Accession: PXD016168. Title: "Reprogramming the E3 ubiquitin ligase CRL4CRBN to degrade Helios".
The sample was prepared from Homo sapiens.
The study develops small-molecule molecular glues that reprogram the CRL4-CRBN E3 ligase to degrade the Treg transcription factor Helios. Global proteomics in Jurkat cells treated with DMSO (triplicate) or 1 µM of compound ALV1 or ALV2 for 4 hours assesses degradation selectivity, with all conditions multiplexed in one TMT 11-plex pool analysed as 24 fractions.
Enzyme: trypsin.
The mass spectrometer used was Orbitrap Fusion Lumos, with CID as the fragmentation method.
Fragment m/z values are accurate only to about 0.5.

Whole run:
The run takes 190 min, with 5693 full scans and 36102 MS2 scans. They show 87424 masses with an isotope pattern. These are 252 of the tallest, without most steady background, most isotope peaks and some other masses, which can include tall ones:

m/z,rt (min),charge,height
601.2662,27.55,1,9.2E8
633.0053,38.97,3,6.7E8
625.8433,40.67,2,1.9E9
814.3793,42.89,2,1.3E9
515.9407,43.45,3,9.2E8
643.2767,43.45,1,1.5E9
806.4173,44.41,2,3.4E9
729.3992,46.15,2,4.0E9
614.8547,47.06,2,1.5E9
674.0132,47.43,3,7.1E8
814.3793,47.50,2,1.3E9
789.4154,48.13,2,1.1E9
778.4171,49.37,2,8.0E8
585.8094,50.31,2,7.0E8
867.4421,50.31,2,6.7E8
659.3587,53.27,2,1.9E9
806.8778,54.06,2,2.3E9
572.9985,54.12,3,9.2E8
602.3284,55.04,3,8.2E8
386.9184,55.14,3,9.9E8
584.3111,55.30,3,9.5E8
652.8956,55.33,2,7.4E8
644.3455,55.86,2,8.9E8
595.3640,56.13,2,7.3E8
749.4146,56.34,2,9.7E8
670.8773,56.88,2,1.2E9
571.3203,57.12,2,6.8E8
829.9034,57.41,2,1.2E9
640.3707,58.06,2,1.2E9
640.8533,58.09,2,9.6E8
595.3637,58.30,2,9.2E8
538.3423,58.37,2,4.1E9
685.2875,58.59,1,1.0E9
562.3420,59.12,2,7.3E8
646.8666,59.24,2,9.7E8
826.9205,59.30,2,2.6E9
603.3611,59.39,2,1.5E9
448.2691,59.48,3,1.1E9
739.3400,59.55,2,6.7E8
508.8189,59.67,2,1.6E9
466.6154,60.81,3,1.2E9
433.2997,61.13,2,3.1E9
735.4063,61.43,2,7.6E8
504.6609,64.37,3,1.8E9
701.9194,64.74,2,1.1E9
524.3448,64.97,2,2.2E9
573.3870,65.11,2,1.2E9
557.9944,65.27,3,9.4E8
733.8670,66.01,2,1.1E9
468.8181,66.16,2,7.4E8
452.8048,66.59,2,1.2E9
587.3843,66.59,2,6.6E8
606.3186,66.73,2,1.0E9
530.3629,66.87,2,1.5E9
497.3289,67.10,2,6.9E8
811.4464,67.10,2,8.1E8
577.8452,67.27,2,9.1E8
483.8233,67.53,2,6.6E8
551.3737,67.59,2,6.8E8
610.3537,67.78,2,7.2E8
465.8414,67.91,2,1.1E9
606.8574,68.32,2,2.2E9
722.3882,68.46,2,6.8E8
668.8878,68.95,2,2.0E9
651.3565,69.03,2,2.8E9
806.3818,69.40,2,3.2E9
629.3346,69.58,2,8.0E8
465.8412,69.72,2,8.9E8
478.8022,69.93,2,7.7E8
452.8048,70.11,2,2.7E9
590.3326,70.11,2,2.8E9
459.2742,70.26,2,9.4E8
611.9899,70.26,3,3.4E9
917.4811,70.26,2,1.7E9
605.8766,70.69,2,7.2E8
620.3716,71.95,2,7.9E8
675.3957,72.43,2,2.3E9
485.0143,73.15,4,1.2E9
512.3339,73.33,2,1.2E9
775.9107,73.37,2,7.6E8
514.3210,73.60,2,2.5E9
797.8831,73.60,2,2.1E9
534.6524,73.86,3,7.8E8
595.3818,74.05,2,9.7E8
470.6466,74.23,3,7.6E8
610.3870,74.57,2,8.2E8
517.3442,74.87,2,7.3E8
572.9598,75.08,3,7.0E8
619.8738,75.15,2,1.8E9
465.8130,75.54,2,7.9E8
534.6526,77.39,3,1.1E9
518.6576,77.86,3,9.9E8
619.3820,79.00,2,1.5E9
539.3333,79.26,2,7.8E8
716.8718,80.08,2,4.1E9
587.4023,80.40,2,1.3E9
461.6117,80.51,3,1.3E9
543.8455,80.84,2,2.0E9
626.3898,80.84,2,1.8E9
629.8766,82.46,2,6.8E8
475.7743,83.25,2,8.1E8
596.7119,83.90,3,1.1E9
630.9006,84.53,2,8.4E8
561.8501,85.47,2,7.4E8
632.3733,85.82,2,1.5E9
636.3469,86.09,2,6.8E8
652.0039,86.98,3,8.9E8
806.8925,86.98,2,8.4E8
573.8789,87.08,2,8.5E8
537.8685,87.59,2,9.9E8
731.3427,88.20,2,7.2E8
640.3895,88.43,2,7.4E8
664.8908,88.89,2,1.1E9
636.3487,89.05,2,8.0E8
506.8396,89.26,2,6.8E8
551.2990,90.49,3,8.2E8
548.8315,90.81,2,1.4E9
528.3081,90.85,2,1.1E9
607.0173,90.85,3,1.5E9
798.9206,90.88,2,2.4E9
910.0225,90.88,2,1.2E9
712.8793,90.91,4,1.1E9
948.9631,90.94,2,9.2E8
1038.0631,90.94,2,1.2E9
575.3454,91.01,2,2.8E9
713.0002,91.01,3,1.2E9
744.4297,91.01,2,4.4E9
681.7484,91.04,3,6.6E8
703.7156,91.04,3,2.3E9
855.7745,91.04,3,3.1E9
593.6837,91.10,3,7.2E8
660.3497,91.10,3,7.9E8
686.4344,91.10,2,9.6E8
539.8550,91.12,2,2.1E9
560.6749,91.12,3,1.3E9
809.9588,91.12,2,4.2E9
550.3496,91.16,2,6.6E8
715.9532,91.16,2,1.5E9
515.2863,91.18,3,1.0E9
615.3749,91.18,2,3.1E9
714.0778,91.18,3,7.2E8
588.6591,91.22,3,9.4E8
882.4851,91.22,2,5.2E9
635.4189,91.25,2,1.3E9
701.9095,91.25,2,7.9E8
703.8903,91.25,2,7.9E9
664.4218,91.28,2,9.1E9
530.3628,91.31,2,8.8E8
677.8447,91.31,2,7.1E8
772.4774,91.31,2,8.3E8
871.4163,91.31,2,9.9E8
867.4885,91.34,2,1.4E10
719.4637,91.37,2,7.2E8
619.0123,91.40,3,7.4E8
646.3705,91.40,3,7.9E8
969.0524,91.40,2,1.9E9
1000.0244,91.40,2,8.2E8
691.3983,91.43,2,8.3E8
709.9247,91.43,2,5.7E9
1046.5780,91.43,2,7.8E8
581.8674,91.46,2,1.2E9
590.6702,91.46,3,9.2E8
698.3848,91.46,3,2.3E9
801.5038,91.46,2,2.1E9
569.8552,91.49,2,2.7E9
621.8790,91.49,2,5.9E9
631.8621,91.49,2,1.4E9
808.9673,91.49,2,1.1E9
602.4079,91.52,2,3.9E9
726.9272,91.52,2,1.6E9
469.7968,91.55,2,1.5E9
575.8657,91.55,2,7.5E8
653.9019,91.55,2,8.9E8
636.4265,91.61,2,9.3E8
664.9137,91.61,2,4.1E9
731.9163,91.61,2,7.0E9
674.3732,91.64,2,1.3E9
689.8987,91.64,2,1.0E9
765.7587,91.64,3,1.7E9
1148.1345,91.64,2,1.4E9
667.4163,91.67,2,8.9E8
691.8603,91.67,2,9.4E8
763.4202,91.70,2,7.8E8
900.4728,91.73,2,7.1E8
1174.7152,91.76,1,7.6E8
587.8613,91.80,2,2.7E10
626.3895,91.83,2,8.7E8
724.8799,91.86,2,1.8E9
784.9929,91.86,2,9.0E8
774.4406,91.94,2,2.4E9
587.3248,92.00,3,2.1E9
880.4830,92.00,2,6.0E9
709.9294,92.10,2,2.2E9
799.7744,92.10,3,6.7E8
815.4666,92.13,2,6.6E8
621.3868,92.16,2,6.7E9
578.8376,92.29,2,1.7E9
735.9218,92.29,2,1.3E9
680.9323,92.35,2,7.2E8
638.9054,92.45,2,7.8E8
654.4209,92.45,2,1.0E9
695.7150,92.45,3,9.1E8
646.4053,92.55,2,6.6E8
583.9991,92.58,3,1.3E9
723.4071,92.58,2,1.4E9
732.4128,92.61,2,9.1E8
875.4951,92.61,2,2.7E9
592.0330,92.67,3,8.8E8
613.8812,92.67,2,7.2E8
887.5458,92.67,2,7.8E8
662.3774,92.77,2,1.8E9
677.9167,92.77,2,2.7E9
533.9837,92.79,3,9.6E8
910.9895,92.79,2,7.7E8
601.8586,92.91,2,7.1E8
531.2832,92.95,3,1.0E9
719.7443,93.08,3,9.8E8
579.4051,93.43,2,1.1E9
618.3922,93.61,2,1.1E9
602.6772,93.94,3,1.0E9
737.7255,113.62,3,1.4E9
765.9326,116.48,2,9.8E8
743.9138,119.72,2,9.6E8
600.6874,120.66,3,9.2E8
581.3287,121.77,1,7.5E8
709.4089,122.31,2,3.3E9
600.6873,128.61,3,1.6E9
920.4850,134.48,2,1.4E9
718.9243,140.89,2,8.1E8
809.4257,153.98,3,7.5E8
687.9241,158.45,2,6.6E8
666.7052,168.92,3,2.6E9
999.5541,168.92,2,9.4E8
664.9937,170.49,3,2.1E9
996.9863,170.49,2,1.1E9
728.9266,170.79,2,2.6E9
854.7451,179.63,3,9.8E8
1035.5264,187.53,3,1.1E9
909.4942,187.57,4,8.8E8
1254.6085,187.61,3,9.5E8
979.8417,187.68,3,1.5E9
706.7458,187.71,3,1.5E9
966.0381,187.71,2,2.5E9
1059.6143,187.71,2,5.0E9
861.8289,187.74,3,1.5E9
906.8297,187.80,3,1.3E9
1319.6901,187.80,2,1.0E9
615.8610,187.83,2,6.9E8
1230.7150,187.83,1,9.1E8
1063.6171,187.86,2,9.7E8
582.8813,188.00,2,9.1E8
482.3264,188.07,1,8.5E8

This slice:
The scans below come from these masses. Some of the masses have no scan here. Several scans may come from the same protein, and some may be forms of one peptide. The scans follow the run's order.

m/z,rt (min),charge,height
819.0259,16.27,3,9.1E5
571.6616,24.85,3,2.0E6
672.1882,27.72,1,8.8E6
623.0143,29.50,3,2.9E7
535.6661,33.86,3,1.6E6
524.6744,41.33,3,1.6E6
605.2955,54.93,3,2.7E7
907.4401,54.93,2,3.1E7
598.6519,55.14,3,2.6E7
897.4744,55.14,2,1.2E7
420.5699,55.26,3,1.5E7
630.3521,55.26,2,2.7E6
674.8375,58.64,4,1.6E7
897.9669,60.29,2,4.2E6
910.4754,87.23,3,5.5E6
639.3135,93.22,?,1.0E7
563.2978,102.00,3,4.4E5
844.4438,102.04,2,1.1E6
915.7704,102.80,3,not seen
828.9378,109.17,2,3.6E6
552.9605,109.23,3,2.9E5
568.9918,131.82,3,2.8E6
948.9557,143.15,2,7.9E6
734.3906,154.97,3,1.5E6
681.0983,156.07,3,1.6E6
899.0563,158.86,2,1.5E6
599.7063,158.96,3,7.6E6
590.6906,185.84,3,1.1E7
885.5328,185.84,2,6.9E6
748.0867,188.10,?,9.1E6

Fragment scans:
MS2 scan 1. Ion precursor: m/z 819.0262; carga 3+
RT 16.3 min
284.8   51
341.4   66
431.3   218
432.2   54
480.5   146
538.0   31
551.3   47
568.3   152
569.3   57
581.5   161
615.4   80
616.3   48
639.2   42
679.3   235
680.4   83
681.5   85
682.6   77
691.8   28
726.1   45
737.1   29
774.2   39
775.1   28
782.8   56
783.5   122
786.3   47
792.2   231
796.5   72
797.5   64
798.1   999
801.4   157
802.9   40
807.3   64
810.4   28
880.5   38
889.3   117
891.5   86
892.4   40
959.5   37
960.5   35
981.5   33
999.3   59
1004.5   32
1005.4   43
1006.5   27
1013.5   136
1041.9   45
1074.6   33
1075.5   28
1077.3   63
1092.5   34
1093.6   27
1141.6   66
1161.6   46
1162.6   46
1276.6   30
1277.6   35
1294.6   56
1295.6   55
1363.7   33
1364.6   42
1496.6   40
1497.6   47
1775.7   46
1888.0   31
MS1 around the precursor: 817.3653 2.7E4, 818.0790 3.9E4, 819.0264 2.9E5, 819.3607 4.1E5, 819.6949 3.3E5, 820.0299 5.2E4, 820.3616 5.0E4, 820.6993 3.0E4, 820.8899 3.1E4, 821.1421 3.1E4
Ranked matches:
1. [TMT6plex]-SSM[Oxidation]QPDNSSDSDYDLHGAQR (99%)
Marked peaks:
ion	m/z
y4+	431.3
y5+ +H	568.3
y5++	284.8
y6+ +L	681.5
y6++	341.4
y7+ +D	796.5
y8+ +Y	959.5
y8++	480.5
y10+ +SD	1161.6
y10++	581.5
y12+ +SD	1363.7
y13++ +S	726.1
y14++ +N	782.8
y16++ +PD	889.3
b4+	679.3
b6+ +PD	891.5
b7+ +N	1005.4
b8+ +S	1092.5
b10+ +SD	1294.6
b12+ +SD	1496.6
b9-NH3+	1162.6
b11-NH3+	1364.6
y4+ 13C	432.2
y5+ 13C	569.3
b4+ 13C	680.4
b6+ 13C	892.4
b7+ 13C	1006.5
b8+ 13C	1093.6
b10+ 13C	1295.6
b12+ 13C	1497.6

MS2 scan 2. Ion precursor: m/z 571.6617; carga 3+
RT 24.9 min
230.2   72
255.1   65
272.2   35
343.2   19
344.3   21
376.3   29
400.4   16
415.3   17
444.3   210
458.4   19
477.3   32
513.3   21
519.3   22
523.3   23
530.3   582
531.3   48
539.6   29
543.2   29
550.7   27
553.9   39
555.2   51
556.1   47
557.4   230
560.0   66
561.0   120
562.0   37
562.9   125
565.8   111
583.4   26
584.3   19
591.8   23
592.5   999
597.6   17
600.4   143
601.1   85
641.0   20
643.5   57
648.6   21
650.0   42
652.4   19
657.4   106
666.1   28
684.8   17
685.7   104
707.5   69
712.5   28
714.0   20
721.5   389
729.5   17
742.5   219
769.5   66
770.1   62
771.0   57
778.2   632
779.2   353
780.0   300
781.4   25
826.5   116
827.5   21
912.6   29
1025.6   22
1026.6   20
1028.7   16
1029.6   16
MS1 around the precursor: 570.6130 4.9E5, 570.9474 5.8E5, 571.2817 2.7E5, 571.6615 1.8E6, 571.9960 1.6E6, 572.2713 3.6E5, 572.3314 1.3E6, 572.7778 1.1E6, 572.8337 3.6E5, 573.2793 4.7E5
Ranked matches:
1. [TMT6plex]-GQDK[TMT6plex]PESLQPR (99%)
Marked peaks:
ion	m/z
y2+ +PR	272.2
y5+ +SLQ	600.4
y6+ +E	729.5
y7+ +P	826.5
y8++ +K[TMT6plex]	592.5
y9++ +D	650.0
b3+ +[TMT6plex]-GQD	530.3
b4++ +K[TMT6plex]	444.3
b6++ +PE	557.4
b7++ +S	601.1
b8++ +L	657.4
b9++ +Q	721.5
b10++ +P	770.1
y2-NH3+	255.1
parent-H2O+++	565.8
b3+ 13C	531.3
y7+ 13C	827.5

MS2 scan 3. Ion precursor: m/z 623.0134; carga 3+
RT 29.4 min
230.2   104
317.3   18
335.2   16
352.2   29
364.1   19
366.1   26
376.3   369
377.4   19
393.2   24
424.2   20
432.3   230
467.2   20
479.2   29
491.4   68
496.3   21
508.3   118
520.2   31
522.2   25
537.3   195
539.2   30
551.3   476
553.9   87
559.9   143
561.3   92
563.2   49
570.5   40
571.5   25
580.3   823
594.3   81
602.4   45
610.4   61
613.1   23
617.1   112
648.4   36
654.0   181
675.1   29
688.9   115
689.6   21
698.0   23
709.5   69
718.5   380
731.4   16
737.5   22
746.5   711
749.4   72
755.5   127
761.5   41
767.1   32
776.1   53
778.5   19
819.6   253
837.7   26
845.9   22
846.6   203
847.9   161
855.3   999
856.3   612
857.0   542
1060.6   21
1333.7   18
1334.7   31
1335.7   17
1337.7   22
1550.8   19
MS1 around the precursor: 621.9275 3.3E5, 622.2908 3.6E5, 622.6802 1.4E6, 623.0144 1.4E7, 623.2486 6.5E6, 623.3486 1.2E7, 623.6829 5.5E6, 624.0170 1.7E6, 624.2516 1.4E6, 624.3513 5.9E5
Ranked matches:
1. [TMT6plex]-SDESIK[TMT6plex]EEDK[TMT6plex] (99%)
Marked peaks:
ion	m/z
y1+ +K[TMT6plex]	376.3
y2+ +D	491.4
y4+ +EE	749.4
y5++ +K[TMT6plex]	553.9
y6++ +I	610.4
y7++ +S	654.0
y8++ +E	718.5
y9+ +D	1550.8
y9++	776.1
b1+ +[TMT6plex]-S	317.3
b2+ +D	432.3
b3+ +E	561.3
b4+ +S	648.4
b5+ +I	761.5
b6++ +K[TMT6plex]	559.9
b8++ +EE	688.9
b9++ +D	746.5
y3-H2O+	602.4
y8-H2O++	709.5
y9-H2O++	767.1
b9-H2O++	737.5
b6-H2O++ or b6-NH3++	551.3
parent-H2O+++	617.1
y1+ 13C	377.4

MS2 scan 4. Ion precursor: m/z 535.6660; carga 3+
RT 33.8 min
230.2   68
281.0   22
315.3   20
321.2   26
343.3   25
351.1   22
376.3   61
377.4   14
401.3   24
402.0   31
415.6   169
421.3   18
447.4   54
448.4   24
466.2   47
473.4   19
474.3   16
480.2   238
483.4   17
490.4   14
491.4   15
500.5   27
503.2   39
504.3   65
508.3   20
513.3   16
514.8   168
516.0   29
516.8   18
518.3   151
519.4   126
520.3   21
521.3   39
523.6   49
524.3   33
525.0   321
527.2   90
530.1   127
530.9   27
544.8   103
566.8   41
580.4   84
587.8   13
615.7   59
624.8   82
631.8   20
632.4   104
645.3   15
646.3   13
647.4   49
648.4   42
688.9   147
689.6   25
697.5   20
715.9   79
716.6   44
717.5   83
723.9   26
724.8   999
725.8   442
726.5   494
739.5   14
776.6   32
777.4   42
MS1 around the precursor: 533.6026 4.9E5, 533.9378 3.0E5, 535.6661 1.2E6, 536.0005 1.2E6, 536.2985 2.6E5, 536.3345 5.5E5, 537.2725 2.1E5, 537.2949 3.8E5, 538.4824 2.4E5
Ranked matches:
1. [TMT6plex]-IK[TMT6plex]EEEAAK[TMT6plex] (99%)
Marked peaks:
ion	m/z
y1+ +K[TMT6plex]	376.3
y2+ +A	447.4
y3+ +A	518.3
y4+ +E	647.4
y5+ +E	776.6
b1+ +[TMT6plex]-I	343.3
b4++ +K[TMT6plex]EE	480.2
b5++ +E	544.8
b3++ or y7-H2O+++	415.6
parent-H2O+++	530.1
y1+ 13C	377.4

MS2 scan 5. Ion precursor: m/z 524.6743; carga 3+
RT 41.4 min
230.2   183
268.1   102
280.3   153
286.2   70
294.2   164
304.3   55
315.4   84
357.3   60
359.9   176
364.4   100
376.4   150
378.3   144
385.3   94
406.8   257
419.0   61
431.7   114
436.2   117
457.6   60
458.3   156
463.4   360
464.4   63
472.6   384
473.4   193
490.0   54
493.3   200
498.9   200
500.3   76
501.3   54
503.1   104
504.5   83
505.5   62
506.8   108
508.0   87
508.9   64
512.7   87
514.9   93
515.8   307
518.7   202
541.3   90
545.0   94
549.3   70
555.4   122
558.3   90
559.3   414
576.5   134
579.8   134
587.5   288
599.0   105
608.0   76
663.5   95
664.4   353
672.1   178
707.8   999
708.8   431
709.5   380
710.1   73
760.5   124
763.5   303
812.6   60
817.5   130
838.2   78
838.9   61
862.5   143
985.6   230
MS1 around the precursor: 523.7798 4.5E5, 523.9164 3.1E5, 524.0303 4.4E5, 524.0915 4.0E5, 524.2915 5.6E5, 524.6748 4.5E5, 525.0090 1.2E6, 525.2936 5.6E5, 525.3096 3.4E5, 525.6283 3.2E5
Ranked matches:
1. [TMT6plex]-K[TMT6plex]PAGPSISK[TMT6plex] (99%)
Marked peaks:
ion	m/z
y1+ +K[TMT6plex]	376.4
y2+ +S	463.4
y3+ +I	576.5
y4+ +S	663.5
y5+ +P	760.5
y6+ +G	817.5
y8+ +PA	985.6
y8++	493.3
b1+ +[TMT6plex]-K[TMT6plex]	587.5
b1++	294.2
b3++ +PA	378.3
b4+ +G	812.6
b4++	406.8
b6++ +PS	498.9
b7++ +I	555.4
b8++ +S	599.0
b6-H2O++	490.0
a1+ or y3-NH3+	559.3
parent-H2O+++	518.7
y2+ 13C	464.4

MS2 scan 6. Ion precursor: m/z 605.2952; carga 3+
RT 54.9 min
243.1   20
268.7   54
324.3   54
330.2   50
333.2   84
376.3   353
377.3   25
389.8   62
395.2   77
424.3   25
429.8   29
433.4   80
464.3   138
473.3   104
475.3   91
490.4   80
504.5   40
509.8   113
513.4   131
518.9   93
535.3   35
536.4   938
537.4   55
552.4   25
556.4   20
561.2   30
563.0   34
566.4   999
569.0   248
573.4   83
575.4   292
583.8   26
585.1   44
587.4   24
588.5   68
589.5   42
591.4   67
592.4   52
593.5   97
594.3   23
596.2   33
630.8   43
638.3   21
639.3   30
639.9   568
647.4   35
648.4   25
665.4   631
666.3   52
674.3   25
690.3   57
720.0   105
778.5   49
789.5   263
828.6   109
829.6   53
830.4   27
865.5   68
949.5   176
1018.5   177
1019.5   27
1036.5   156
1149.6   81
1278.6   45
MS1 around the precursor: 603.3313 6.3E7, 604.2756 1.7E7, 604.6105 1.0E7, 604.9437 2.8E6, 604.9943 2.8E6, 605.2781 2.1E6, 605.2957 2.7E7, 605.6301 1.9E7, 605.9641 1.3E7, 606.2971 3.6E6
Ranked matches:
1. [TMT6plex]-TDEDVC[Carbamidomethyl]SLEC[Carbamidomethyl]K[TMT6plex] (99%)
Marked peaks:
ion	m/z
y1+ +K[TMT6plex]	376.3
y2+ +C[Carbamidomethyl]	536.4
y2++	268.7
y3+ +E	665.4
y3++	333.2
y4+ +L	778.5
y4++	389.8
y5+ +S	865.5
y5++	433.4
y6++ +C[Carbamidomethyl]	513.4
y7++ +V	563.0
b3+ +[TMT6plex]-TDE	575.4
b4+ +D	690.3
b5+ +V	789.5
b5++	395.2
b6+ +C[Carbamidomethyl]	949.5
b6++	475.3
b7+ +S	1036.5
b7++	518.9
b8+ +L	1149.6
b9+ +E	1278.6
b9++	639.9
b10++ +C[Carbamidomethyl]	720.0
y3-H2O+	647.4
y5-H2O++	424.3
b7-H2O+	1018.5
b7-H2O++	509.8
b8-H2O++	566.4
y1+ 13C	377.3
y2+ 13C	537.4
y3+ 13C	666.3
b7-H2O+ 13C	1019.5

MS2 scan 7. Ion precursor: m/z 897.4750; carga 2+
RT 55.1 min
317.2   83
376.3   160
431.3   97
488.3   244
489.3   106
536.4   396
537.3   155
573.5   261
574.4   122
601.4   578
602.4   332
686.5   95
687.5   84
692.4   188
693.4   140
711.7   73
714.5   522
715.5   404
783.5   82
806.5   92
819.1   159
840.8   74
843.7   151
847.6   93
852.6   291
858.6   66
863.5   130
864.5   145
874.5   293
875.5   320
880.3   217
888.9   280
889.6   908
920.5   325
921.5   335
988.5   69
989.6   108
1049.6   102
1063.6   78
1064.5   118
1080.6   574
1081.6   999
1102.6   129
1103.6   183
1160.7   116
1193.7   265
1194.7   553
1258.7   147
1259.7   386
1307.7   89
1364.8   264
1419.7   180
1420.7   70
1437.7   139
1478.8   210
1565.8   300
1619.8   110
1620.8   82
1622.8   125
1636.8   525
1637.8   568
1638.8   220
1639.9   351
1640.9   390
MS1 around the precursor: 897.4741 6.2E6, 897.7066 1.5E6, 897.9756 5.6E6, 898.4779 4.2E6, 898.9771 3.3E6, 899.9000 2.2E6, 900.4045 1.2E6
Ranked matches:
1. [TMT6plex]-SNGLIC[Carbamidomethyl]GGNGVC[Carbamidomethyl]K[TMT6plex] (99%)
Marked peaks:
ion	m/z
y1+ +K[TMT6plex]	376.3
y2+ +C[Carbamidomethyl]	536.4
y4+ +GV	692.4
y5+ +N	806.5
y6+ +G	863.5
y7+ +G	920.5
y8+ +C[Carbamidomethyl]	1080.6
y9+ +I	1193.7
b1+ +[TMT6plex]-S	317.2
b2+ +N	431.3
b3+ +G	488.3
b4+ +L	601.4
b5+ +I	714.5
b6+ +C[Carbamidomethyl]	874.5
b8+ +GG	988.5
b9+ +N	1102.6
b11+ +GV	1258.7
y8-NH3+	1063.6
a4+	573.5
a5+	686.5
b3+ 13C	489.3
y2+ 13C	537.3

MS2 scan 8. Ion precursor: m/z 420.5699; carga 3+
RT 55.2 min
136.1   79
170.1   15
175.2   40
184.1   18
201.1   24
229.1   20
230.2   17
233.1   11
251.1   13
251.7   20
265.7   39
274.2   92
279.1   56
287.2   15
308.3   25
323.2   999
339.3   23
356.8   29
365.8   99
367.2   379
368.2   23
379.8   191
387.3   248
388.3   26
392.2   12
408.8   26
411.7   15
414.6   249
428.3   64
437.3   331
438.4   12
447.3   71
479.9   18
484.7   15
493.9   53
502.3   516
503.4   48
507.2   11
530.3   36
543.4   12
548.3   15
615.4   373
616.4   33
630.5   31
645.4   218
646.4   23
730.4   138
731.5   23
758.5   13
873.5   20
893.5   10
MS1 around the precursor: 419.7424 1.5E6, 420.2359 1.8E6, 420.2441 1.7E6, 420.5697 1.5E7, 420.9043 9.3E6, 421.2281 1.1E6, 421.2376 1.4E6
Ranked matches:
1. [TMT6plex]-HYDLDLVR (99%)
Marked peaks:
ion	m/z
y1+ +R	175.2
y2+ +V	274.2
y3+ +L	387.3
y4++ +D	251.7
y5+ +L	615.4
y5++	308.3
y6+ +D	730.4
y6++	365.8
y7+ +Y	893.5
y7++	447.3
b1+ +[TMT6plex]-H	367.2
b2+ +Y	530.3
b2++	265.7
b3+ +D	645.4
b3++	323.2
b4+ +L	758.5
b4++	379.8
b5+ +D	873.5
b5++	437.3
b6++ +L	493.9
y6-H2O++	356.8
b5-H2O++	428.3
a1+	339.3
y4+ or a2+	502.3
parent-H2O+++	414.6
imm(Y)	136.1
b1+ 13C	368.2
y3+ 13C	388.3
y5+ 13C	616.4
b3+ 13C	646.4
y6+ 13C	731.5

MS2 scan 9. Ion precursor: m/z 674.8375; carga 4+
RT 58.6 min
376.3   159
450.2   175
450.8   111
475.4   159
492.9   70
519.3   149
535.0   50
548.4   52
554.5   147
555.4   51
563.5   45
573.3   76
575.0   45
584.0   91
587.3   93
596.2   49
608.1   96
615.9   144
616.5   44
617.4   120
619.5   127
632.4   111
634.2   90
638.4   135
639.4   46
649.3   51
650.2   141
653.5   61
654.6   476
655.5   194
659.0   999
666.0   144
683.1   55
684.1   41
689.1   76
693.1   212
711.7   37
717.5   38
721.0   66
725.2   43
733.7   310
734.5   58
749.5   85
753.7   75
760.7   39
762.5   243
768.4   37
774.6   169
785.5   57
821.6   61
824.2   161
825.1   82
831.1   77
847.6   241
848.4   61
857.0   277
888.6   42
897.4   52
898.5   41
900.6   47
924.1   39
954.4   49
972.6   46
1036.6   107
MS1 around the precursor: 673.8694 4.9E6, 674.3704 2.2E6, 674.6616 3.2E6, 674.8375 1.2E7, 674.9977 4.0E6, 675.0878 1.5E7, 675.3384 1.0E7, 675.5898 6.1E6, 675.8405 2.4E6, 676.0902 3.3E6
Ranked matches:
1. [TMT6plex]-C[Carbamidomethyl]LM[Oxidation]VTADHGPAVSGAHNTIIC[Carbamidomethyl]AR (99%)
Marked peaks:
ion	m/z
y4+	519.3
y5+ +I	632.4
y7+ +NT	847.6
y14++	733.7
y15++ +G	762.5
y16++ +H	831.1
y16+++	554.5
y17++ +D	888.6
y18++ +A	924.1
b4+	749.5
b7+ +TAD	1036.6
b9++ +HG	615.9
b14++	821.6
b15++ +A	857.0
a2+	475.4
y7+ 13C	848.4

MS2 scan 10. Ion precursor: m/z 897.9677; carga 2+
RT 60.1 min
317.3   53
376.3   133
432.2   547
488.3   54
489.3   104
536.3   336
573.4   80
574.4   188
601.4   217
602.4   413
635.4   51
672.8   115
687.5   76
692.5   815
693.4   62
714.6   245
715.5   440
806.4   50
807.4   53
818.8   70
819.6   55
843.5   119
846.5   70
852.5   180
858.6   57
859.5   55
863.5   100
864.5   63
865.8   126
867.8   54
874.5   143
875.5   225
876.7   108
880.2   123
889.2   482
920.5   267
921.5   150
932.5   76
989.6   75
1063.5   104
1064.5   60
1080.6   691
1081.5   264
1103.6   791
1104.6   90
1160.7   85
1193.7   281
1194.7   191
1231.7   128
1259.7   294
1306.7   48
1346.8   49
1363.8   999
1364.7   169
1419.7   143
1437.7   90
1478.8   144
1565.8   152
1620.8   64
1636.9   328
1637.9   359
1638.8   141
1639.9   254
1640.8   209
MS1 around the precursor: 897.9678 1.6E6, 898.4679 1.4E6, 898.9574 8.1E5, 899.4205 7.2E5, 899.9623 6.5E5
Relative to scan 7, the neutral mass is about 0.99 Da heavier. Shared peaks include that scan's y1+, y2+, y4+, y5+, y6+, y7+, y8+ and y9+.
Ranked matches:
1. [TMT6plex]-SN[Deamidated]GLIC[Carbamidomethyl]GGNGVC[Carbamidomethyl]K[TMT6plex] (98%)
Marked peaks:
ion	m/z
y1+ +K[TMT6plex]	376.3
y2+ +C[Carbamidomethyl]	536.3
y3+ +V	635.4
y4+ +G	692.5
y5+ +N	806.4
y6+ +G	863.5
y7+ +G	920.5
y8+ +C[Carbamidomethyl]	1080.6
y9+ +I	1193.7
y10+ +L	1306.7
y11+ +G	1363.8
y12+ +N[Deamidated]	1478.8
b1+ +[TMT6plex]-S	317.3
b2+ +N[Deamidated]	432.2
b3+ +G	489.3
b4+ +L	602.4
b5+ +I	715.5
b6+ +C[Carbamidomethyl]	875.5
b7+ +G	932.5
b8+ +G	989.6
b9+ +N	1103.6
b10+ +G	1160.7
b11+ +V	1259.7
b12+ +C[Carbamidomethyl]	1419.7
y6-NH3+	846.5
y8-NH3+	1063.5
y11-NH3+	1346.8
a4+	574.4
a5+	687.5
a11+	1231.7
parent-H2O++	889.2
y4+ 13C	693.4
y6+ 13C	864.5
b6+ 13C	876.7
y7+ 13C	921.5
y8-NH3+ 13C	1064.5
y8+ 13C	1081.5
b9+ 13C	1104.6
y9+ 13C	1194.7
y11+ 13C	1364.7

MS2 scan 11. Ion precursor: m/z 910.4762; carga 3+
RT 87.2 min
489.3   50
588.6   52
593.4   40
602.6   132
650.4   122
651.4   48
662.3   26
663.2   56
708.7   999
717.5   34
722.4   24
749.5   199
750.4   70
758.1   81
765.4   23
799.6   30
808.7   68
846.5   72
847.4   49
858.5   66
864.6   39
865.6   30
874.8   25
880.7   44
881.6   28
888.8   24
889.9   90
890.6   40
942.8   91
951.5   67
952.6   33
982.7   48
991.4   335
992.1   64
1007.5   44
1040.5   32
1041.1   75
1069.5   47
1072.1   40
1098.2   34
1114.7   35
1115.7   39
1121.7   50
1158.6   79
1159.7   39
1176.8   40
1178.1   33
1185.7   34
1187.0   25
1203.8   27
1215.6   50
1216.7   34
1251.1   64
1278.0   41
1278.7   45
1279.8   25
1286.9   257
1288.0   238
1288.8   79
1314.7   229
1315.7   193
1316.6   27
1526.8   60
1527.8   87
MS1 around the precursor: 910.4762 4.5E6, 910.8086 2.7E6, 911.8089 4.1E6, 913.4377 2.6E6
Ranked matches:
1. [TMT6plex]-MQVEEK[TMT6plex]PDVTYSDVGGC[Carbamidomethyl]K[TMT6plex] (99%)
Marked peaks:
ion	m/z
y3+ +GC[Carbamidomethyl]K[TMT6plex]	593.4
y4+ +G	650.4
y5+ +V	749.5
y6+ +D	864.6
y7+ +S	951.5
y8+ +Y	1114.7
y9+ +T	1215.6
y10+ +V	1314.7
y12+ +PD	1526.8
y13++ +K[TMT6plex]	942.8
b2+ +[TMT6plex]-MQ	489.3
b4+ +VE	717.5
b6+ +EK[TMT6plex]	1203.8
b6++	602.6
b8++ +PD	708.7
b9++ +V	758.1
b11++ +TY	889.9
b13++ +SD	991.4
y4+ 13C	651.4
y5+ 13C	750.4
y7+ 13C	952.6
y9+ 13C	1216.7
y10+ 13C	1315.7

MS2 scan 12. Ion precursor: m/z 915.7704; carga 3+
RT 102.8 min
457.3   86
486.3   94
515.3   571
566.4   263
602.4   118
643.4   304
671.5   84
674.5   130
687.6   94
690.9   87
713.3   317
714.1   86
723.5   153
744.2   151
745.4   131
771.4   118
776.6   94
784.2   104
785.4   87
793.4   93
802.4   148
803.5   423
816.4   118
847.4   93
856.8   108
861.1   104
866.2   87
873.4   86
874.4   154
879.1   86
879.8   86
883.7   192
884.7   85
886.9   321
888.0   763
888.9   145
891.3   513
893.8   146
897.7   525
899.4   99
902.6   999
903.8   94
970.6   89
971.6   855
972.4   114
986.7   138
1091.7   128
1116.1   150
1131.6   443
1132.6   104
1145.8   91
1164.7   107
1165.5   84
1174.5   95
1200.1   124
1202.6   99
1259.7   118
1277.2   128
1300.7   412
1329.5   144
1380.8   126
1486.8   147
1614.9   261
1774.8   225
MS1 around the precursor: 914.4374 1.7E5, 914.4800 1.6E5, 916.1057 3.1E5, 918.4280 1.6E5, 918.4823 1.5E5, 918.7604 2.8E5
Ranked matches:
1. [TMT6plex]-PALYEVPDGEWQC[Carbamidomethyl]PAC[Carbamidomethyl]QPATAR (99%)
Marked peaks:
ion	m/z
y5+	515.3
y6+ +Q	643.4
y8+ +AC[Carbamidomethyl]	874.4
y9+ +P	971.6
y9++	486.3
y10+ +C[Carbamidomethyl]	1131.6
y10++	566.4
y11+ +Q	1259.7
y12++ +W	723.5
y14++ +GE	816.4
y20++	1174.5
b4+	674.5
b6+ +EV	902.6
b10+	1300.7
b11+ +W	1486.8
b11++	744.2
b12+ +Q	1614.9
b13+ +C[Carbamidomethyl]	1774.8
b13++	888.0
b17++	1116.1
b18++ +P	1164.7
b19++ +A	1200.1
b13-H2O++	879.1
b21-H2O++	1277.2
b5+ or y7+	803.5
b6+ 13C	903.8
y9+ 13C	972.4
y10+ 13C	1132.6

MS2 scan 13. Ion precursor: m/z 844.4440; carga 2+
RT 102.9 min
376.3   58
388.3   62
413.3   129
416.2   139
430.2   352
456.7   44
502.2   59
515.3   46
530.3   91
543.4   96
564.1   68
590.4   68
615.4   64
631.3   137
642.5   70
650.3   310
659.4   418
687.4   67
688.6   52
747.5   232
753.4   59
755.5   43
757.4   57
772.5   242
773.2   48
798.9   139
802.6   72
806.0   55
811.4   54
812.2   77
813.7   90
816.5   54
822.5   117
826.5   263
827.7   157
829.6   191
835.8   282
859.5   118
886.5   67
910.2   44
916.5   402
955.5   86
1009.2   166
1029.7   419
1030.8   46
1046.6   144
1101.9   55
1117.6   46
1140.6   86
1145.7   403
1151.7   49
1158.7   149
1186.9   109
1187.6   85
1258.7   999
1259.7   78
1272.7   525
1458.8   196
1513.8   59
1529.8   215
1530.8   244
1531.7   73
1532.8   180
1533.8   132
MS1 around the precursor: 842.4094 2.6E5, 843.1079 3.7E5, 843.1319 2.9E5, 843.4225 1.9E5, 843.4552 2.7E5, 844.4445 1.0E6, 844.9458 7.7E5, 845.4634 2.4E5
Ranked matches:
1. [TMT6plex]-WNELGGC[Carbamidomethyl]VIPTGR (99%)
Marked peaks:
ion	m/z
y4+	430.2
y5+ +I	543.4
y6+ +V	642.5
y7+ +C[Carbamidomethyl]	802.6
y8+ +G	859.5
y9+ +G	916.5
y10+ +L	1029.7
y10++	515.3
y11+ +E	1158.7
y12+ +N	1272.7
b1+ +[TMT6plex]-W	416.2
b2+ +N	530.3
b3+ +E	659.4
b4+ +L	772.5
b5+ +G	829.6
b6+ +G	886.5
b7+ +C[Carbamidomethyl]	1046.6
b8+ +V	1145.7
b9+ +I	1258.7
b12+ +PTG	1513.8
y4-NH3+	413.3
y11-H2O+	1140.6
b4-NH3+	755.5
b5-H2O+	811.4
a1+	388.3
a2+	502.2
a3+	631.3
a8+	1117.6
parent-H2O++	835.8
y10+ 13C	1030.8
b9+ 13C	1259.7

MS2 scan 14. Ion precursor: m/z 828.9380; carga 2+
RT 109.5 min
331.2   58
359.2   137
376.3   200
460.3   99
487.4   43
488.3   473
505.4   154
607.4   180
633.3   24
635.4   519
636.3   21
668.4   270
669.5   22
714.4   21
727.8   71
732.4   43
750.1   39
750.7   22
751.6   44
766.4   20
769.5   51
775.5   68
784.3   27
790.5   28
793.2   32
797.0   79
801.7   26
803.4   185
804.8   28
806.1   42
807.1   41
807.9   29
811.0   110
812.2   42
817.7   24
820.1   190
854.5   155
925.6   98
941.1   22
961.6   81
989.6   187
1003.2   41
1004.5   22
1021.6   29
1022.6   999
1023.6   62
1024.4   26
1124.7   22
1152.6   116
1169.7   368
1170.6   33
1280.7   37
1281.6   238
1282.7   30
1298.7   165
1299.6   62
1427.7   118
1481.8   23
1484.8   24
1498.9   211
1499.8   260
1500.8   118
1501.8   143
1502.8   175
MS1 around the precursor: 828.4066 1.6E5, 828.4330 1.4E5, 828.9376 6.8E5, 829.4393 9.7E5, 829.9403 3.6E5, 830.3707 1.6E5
Ranked matches:
1. [TMT6plex]-EEFPAWYEK[TMT6plex] (99%)
Marked peaks:
ion	m/z
y1+ +K[TMT6plex]	376.3
y2+ +E	505.4
y3+ +Y	668.4
y4+ +W	854.5
y5+ +A	925.6
y6+ +P	1022.6
y7+ +F	1169.7
y8+ +E	1298.7
b1+ +[TMT6plex]-E	359.2
b2+ +E	488.3
b3+ +F	635.4
b4+ +P	732.4
b5+ +A	803.4
b6+ +W	989.6
b7+ +Y	1152.6
b8+ +E	1281.6
y2-H2O+	487.4
y6-H2O+	1004.5
y8-H2O+	1280.7
b4-H2O+	714.4
a1+	331.2
a2+	460.3
a3+	607.4
a5+	775.5
a6+	961.6
a7+	1124.7
parent-H2O++	820.1
b3+ 13C	636.3
y3+ 13C	669.5
y6+ 13C	1023.6
y7+ 13C	1170.6
b8+ 13C	1282.7
y8+ 13C	1299.6

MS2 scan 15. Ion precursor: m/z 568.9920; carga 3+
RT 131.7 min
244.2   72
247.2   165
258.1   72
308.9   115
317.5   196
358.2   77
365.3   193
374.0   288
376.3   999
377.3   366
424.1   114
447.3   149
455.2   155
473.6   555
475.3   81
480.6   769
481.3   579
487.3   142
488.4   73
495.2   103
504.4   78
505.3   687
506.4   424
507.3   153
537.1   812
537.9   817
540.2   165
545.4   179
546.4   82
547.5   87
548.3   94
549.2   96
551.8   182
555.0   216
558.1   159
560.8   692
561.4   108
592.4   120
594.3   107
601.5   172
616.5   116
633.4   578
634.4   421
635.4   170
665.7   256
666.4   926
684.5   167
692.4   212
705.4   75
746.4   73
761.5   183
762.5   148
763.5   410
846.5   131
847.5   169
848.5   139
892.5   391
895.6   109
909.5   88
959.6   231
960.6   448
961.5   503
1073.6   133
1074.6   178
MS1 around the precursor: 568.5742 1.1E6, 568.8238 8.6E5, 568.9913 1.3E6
Ranked matches:
1. [TMT6plex]-QEMDLLLQEK[TMT6plex] (99%)
Marked peaks:
ion	m/z
y1+ +K[TMT6plex]	376.3
y2+ +E	505.3
y3+ +Q	633.4
y3++	317.5
y4+ +L	746.4
y4++	374.0
b1+ +[TMT6plex]-Q	358.2
b5+	846.5
b5++	424.1
b6+ +L	959.6
b6++	480.6
b7++ +L	537.1
y3-NH3+	616.5
a4+	705.4
b9++ or y9-H2O++	665.7
y1+ 13C	377.3

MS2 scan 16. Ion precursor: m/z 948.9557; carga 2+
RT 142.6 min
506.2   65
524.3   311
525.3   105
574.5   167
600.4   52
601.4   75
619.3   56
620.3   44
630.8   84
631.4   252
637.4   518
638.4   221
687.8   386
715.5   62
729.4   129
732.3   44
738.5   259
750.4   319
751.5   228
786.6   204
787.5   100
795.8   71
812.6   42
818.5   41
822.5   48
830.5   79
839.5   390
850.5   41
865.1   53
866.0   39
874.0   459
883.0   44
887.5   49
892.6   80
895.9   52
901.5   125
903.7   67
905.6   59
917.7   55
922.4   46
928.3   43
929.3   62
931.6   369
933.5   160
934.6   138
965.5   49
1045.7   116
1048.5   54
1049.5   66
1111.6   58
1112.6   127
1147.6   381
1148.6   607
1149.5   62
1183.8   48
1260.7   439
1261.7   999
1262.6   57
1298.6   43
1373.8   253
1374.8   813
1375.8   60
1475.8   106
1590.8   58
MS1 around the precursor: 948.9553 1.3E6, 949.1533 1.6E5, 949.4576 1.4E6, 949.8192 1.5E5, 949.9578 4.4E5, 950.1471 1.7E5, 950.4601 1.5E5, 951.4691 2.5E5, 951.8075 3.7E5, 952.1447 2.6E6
Ranked matches:
1. [TMT6plex]-QNQDAFDVIITDSSD (99%)
Marked peaks:
ion	m/z
y5+	524.3
y6+ +I	637.4
y7+ +I	750.4
y10+ +FDV	1111.6
b3+ +[TMT6plex]-QNQ	600.4
b4+ +D	715.5
b5+ +A	786.6
b6+ +F	933.5
b7+ +D	1048.5
b8+ +V	1147.6
b9+ +I	1260.7
b10+ +I	1373.8
y5-H2O+	506.2
y6-H2O+	619.3
y7-H2O+	732.3
a6+	905.6
y5+ 13C	525.3
y6+ 13C	638.4
b5+ 13C	787.5

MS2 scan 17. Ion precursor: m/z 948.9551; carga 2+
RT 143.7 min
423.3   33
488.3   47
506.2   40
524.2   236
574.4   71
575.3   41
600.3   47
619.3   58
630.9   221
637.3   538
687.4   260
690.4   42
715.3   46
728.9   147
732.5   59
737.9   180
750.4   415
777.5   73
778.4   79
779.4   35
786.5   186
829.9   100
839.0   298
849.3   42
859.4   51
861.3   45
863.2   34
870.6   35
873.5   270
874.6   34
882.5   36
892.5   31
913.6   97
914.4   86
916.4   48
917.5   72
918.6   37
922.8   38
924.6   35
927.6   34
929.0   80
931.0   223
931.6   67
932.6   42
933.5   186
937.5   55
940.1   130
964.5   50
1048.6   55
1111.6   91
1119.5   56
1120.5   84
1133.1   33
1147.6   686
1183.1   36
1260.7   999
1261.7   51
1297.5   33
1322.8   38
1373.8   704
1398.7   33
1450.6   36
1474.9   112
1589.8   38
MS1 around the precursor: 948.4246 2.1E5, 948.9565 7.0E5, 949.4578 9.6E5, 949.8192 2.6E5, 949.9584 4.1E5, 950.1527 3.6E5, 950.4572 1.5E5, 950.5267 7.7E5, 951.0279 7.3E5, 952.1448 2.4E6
Same precursor as scan 16. Recurring here: scan 16's b7+, b8+, b9+, b10+, y5+, y6+, y7+ and y10+.
Ranked matches:
1. [TMT6plex]-QNQDAFDVIITDSSD (99%)
Marked peaks:
ion	m/z
y4+	423.3
y5+ +T	524.2
y6+ +I	637.3
y7+ +I	750.4
y9+ +DV	964.5
y10+ +F	1111.6
b3+ +[TMT6plex]-QNQ	600.3
b4+ +D	715.3
b5+ +A	786.5
b6+ +F	933.5
b7+ +D	1048.6
b8+ +V	1147.6
b9+ +I	1260.7
b10+ +I	1373.8
b11+ +T	1474.9
b12+ +D	1589.8
y5-H2O+	506.2
y6-H2O+	619.3
y7-H2O+	732.5
b6-NH3+	916.4
a4+	687.4
parent-H2O++	940.1
b9+ 13C	1261.7

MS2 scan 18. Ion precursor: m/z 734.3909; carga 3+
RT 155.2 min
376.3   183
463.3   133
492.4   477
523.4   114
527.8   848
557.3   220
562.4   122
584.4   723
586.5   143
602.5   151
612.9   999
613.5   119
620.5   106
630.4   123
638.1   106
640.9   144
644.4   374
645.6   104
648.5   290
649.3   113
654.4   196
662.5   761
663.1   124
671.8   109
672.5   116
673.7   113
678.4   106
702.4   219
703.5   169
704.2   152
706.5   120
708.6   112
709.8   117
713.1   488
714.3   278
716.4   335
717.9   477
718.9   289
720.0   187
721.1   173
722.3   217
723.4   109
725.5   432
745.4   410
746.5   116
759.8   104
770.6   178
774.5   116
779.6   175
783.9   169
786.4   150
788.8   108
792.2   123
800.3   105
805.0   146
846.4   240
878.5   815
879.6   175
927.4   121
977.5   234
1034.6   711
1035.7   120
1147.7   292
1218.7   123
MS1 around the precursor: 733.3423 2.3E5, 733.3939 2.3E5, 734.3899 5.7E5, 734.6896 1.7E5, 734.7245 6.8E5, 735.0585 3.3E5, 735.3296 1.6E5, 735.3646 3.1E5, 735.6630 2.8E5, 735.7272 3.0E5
Ranked matches:
1. [TMT6plex]-WVDDTHALGVFSSPITAR (99%)
Marked peaks:
ion	m/z
y5+	557.3
y6+ +S	644.4
y8+ +FS	878.5
y9+ +V	977.5
y10+ +G	1034.6
y11+ +L	1147.7
y12+ +A	1218.7
y13++ +H	678.4
b3+ +[TMT6plex]-WVD	630.4
b4+ +D	745.4
b5+ +T	846.4
b6++ +H	492.4
b7++ +A	527.8
b8++ +L	584.4
b9++ +G	612.9
b10++ +V	662.5
b12++ +FS	779.6
b12-H2O++	770.6
y6+ 13C	645.6
b4+ 13C	746.5
y8+ 13C	879.6
y10+ 13C	1035.7

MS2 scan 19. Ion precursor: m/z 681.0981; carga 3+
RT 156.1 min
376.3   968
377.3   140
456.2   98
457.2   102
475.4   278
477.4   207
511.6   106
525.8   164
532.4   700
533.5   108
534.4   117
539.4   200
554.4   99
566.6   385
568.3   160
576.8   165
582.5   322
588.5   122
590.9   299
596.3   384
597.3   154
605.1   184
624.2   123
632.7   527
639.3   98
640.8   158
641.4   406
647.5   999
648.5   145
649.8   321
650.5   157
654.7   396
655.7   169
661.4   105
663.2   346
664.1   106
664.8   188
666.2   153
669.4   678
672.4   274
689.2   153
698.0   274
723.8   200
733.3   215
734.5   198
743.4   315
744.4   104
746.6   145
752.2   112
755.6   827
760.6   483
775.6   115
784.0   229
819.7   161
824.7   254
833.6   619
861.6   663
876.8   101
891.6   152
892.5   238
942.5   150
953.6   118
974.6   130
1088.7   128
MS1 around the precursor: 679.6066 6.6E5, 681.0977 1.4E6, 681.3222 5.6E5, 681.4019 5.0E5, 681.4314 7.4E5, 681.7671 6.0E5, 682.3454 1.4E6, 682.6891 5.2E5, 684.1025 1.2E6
Ranked matches:
1. GK[TMT6plex]LGLVGVNLTLDGVK[TMT6plex] (99%)
Marked peaks:
ion	m/z
y1+ +K[TMT6plex]	376.3
y2+ +V	475.4
y3+ +G	532.4
y4+ +D	647.5
y5+ +L	760.6
y6+ +T	861.6
y7+ +L	974.6
y8+ +N	1088.7
y11++ +VGV	672.4
b8+	953.6
b8++	477.4
b9++ +N	534.4
b10++ +L	590.9
b11++ +T	641.4
b12++ +L	698.0
b13++ +D	755.6
b14++ +G	784.0
b15++ +V	833.6
b12-H2O++	689.2
b13-H2O++	746.6
b15-H2O++	824.7
y1+ 13C	377.3
y3+ 13C	533.5
y4+ 13C	648.5

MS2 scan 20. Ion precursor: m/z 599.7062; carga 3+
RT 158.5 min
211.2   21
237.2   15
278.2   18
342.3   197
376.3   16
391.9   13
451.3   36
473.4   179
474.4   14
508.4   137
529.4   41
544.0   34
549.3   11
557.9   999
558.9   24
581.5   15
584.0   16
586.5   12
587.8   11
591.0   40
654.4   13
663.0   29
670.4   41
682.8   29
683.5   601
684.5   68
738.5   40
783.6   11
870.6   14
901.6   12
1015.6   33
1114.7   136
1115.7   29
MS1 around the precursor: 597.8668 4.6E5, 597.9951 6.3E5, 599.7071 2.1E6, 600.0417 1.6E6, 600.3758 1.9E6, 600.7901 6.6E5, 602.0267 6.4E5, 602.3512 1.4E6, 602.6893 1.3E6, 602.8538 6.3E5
Ranked matches:
1. [TMT6plex]-VLGPAAYNVPLPK[TMT6plex] (99%)
Marked peaks:
ion	m/z
y1+ +K[TMT6plex]	376.3
y2+ +P	473.4
y3+ +L	586.5
y4+ +P	683.5
y4++	342.3
b6+	738.5
b7+ +Y	901.6
b7++	451.3
b8+ +N	1015.6
b8++	508.4
b9+ +V	1114.7
b9++	557.9
b11++ +PL	663.0
y2+ 13C	474.4
y4+ 13C	684.5
b9+ 13C	1115.7

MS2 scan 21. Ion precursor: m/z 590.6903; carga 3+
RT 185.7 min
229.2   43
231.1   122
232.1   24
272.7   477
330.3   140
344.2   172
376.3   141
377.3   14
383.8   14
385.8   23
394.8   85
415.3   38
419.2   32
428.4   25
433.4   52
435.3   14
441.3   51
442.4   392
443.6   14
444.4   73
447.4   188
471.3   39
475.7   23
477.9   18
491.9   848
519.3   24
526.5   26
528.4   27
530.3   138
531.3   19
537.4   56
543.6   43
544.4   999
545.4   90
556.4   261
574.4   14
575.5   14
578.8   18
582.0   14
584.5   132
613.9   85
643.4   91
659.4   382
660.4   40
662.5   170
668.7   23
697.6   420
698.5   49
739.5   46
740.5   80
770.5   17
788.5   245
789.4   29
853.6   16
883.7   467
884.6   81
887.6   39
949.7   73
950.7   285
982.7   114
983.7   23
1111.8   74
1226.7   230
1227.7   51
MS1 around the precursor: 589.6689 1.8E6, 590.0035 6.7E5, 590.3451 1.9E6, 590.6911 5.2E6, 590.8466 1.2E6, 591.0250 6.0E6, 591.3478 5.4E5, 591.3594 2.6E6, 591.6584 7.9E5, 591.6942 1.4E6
Ranked matches:
1. [TMT6plex]-QIILWVEDPAK[TMT6plex] (99%)
Marked peaks:
ion	m/z
y1+ +K[TMT6plex]	376.3
y2+ +A	447.4
y3+ +P	544.4
y3++	272.7
y4+ +D	659.4
y5+ +E	788.5
y5++	394.8
y6+ +V	887.6
y6++	444.4
y7++ +W	537.4
b2+ +[TMT6plex]-QI	471.3
b3+ +I	584.5
b4+ +L	697.6
b5+ +W	883.7
b5++	442.4
b6+ +V	982.7
b6++	491.9
b7+ +E	1111.8
b8+ +D	1226.7
b8++	613.9
b9++ +P	662.5
y3-H2O+	526.5
y5-H2O++	385.8
y7-H2O++	528.4
b5-H2O++	433.4
a1+ or y4++	330.3
a3+ or b7++	556.4
y1+ 13C	377.3
y3+ 13C	545.4
y4+ 13C	660.4
b4+ 13C	698.5
y5+ 13C	789.4
b5+ 13C	884.6
b6+ 13C	983.7
b8+ 13C	1227.7

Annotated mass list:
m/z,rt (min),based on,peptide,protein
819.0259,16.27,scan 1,[TMT6plex]-SSM[Oxidation]QPDNSSDSDYDLHGAQR,CD5
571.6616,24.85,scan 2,[TMT6plex]-GQDK[TMT6plex]PESLQPR,INPP5B
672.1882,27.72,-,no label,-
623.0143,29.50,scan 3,[TMT6plex]-SDESIK[TMT6plex]EEDK[TMT6plex],DNMT1
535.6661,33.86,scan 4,[TMT6plex]-IK[TMT6plex]EEEAAK[TMT6plex],DNMT1
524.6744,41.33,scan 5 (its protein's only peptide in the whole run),[TMT6plex]-K[TMT6plex]PAGPSISK[TMT6plex],MYL6B (rests on one peptide)
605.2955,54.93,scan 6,[TMT6plex]-TDEDVC[Carbamidomethyl]SLEC[Carbamidomethyl]K[TMT6plex],DDX59
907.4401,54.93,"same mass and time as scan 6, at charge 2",[TMT6plex]-TDEDVC[Carbamidomethyl]SLEC[Carbamidomethyl]K[TMT6plex],DDX59
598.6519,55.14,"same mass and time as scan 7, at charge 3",[TMT6plex]-SNGLIC[Carbamidomethyl]GGNGVC[Carbamidomethyl]K[TMT6plex],ITGB1
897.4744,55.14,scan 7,[TMT6plex]-SNGLIC[Carbamidomethyl]GGNGVC[Carbamidomethyl]K[TMT6plex],ITGB1
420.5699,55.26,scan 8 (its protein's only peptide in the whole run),[TMT6plex]-HYDLDLVR,NAAA (rests on one peptide)
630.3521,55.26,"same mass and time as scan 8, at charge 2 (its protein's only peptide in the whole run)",[TMT6plex]-HYDLDLVR,NAAA (rests on one peptide)
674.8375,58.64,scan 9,[TMT6plex]-C[Carbamidomethyl]LM[Oxidation]VTADHGPAVSGAHNTIIC[Carbamidomethyl]AR,ACLY
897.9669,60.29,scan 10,[TMT6plex]-SN[Deamidated]GLIC[Carbamidomethyl]GGNGVC[Carbamidomethyl]K[TMT6plex],ITGB1
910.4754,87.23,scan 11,[TMT6plex]-MQVEEK[TMT6plex]PDVTYSDVGGC[Carbamidomethyl]K[TMT6plex],PSMC2
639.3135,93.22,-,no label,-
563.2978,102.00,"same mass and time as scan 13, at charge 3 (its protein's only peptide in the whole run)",[TMT6plex]-WNELGGC[Carbamidomethyl]VIPTGR,FIG4 (rests on one peptide)
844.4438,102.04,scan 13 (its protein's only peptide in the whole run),[TMT6plex]-WNELGGC[Carbamidomethyl]VIPTGR,FIG4 (rests on one peptide)
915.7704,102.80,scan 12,[TMT6plex]-PALYEVPDGEWQC[Carbamidomethyl]PAC[Carbamidomethyl]QPATAR,BAZ1B
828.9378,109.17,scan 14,[TMT6plex]-EEFPAWYEK[TMT6plex],BAZ1B
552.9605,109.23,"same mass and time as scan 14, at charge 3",[TMT6plex]-EEFPAWYEK[TMT6plex],BAZ1B
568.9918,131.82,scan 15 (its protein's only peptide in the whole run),[TMT6plex]-QEMDLLLQEK[TMT6plex],ZC4H2 (rests on one peptide)
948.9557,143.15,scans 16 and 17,[TMT6plex]-QNQDAFDVIITDSSD,SRM
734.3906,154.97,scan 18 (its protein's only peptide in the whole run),[TMT6plex]-WVDDTHALGVFSSPITAR,R3HCC1L (rests on one peptide)
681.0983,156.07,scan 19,GK[TMT6plex]LGLVGVNLTLDGVK[TMT6plex],ACLY
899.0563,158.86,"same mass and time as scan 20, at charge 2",[TMT6plex]-VLGPAAYNVPLPK[TMT6plex],IMMT
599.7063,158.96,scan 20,[TMT6plex]-VLGPAAYNVPLPK[TMT6plex],IMMT
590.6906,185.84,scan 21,[TMT6plex]-QIILWVEDPAK[TMT6plex],DDX59
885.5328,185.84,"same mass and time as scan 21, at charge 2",[TMT6plex]-QIILWVEDPAK[TMT6plex],DDX59
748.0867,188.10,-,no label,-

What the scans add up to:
- Scans 3 and 4: 2 peptides of DNA (cytosine-5)-methyltransferase 1 (DNMT1, P26358). These scans cover residues 189-198 and 1608-1615 of its 1616 residues.
- Scans 6 and 21: 2 peptides of Probable ATP-dependent RNA helicase DDX59 (DDX59, Q5T1V6). These scans cover residues 122-132 and 419-429 of its 619 residues.
- Scans 9 and 19: 2 peptides of ATP-citrate synthase (ACLY, P53396). These scans cover residues 67-82 and 893-915 of its 1101 residues.
- Scans 12 and 14: 2 peptides of Tyrosine-protein kinase BAZ1B (BAZ1B, Q9UIG0). These scans cover residues 78-86 and 1216-1237 of its 1483 residues.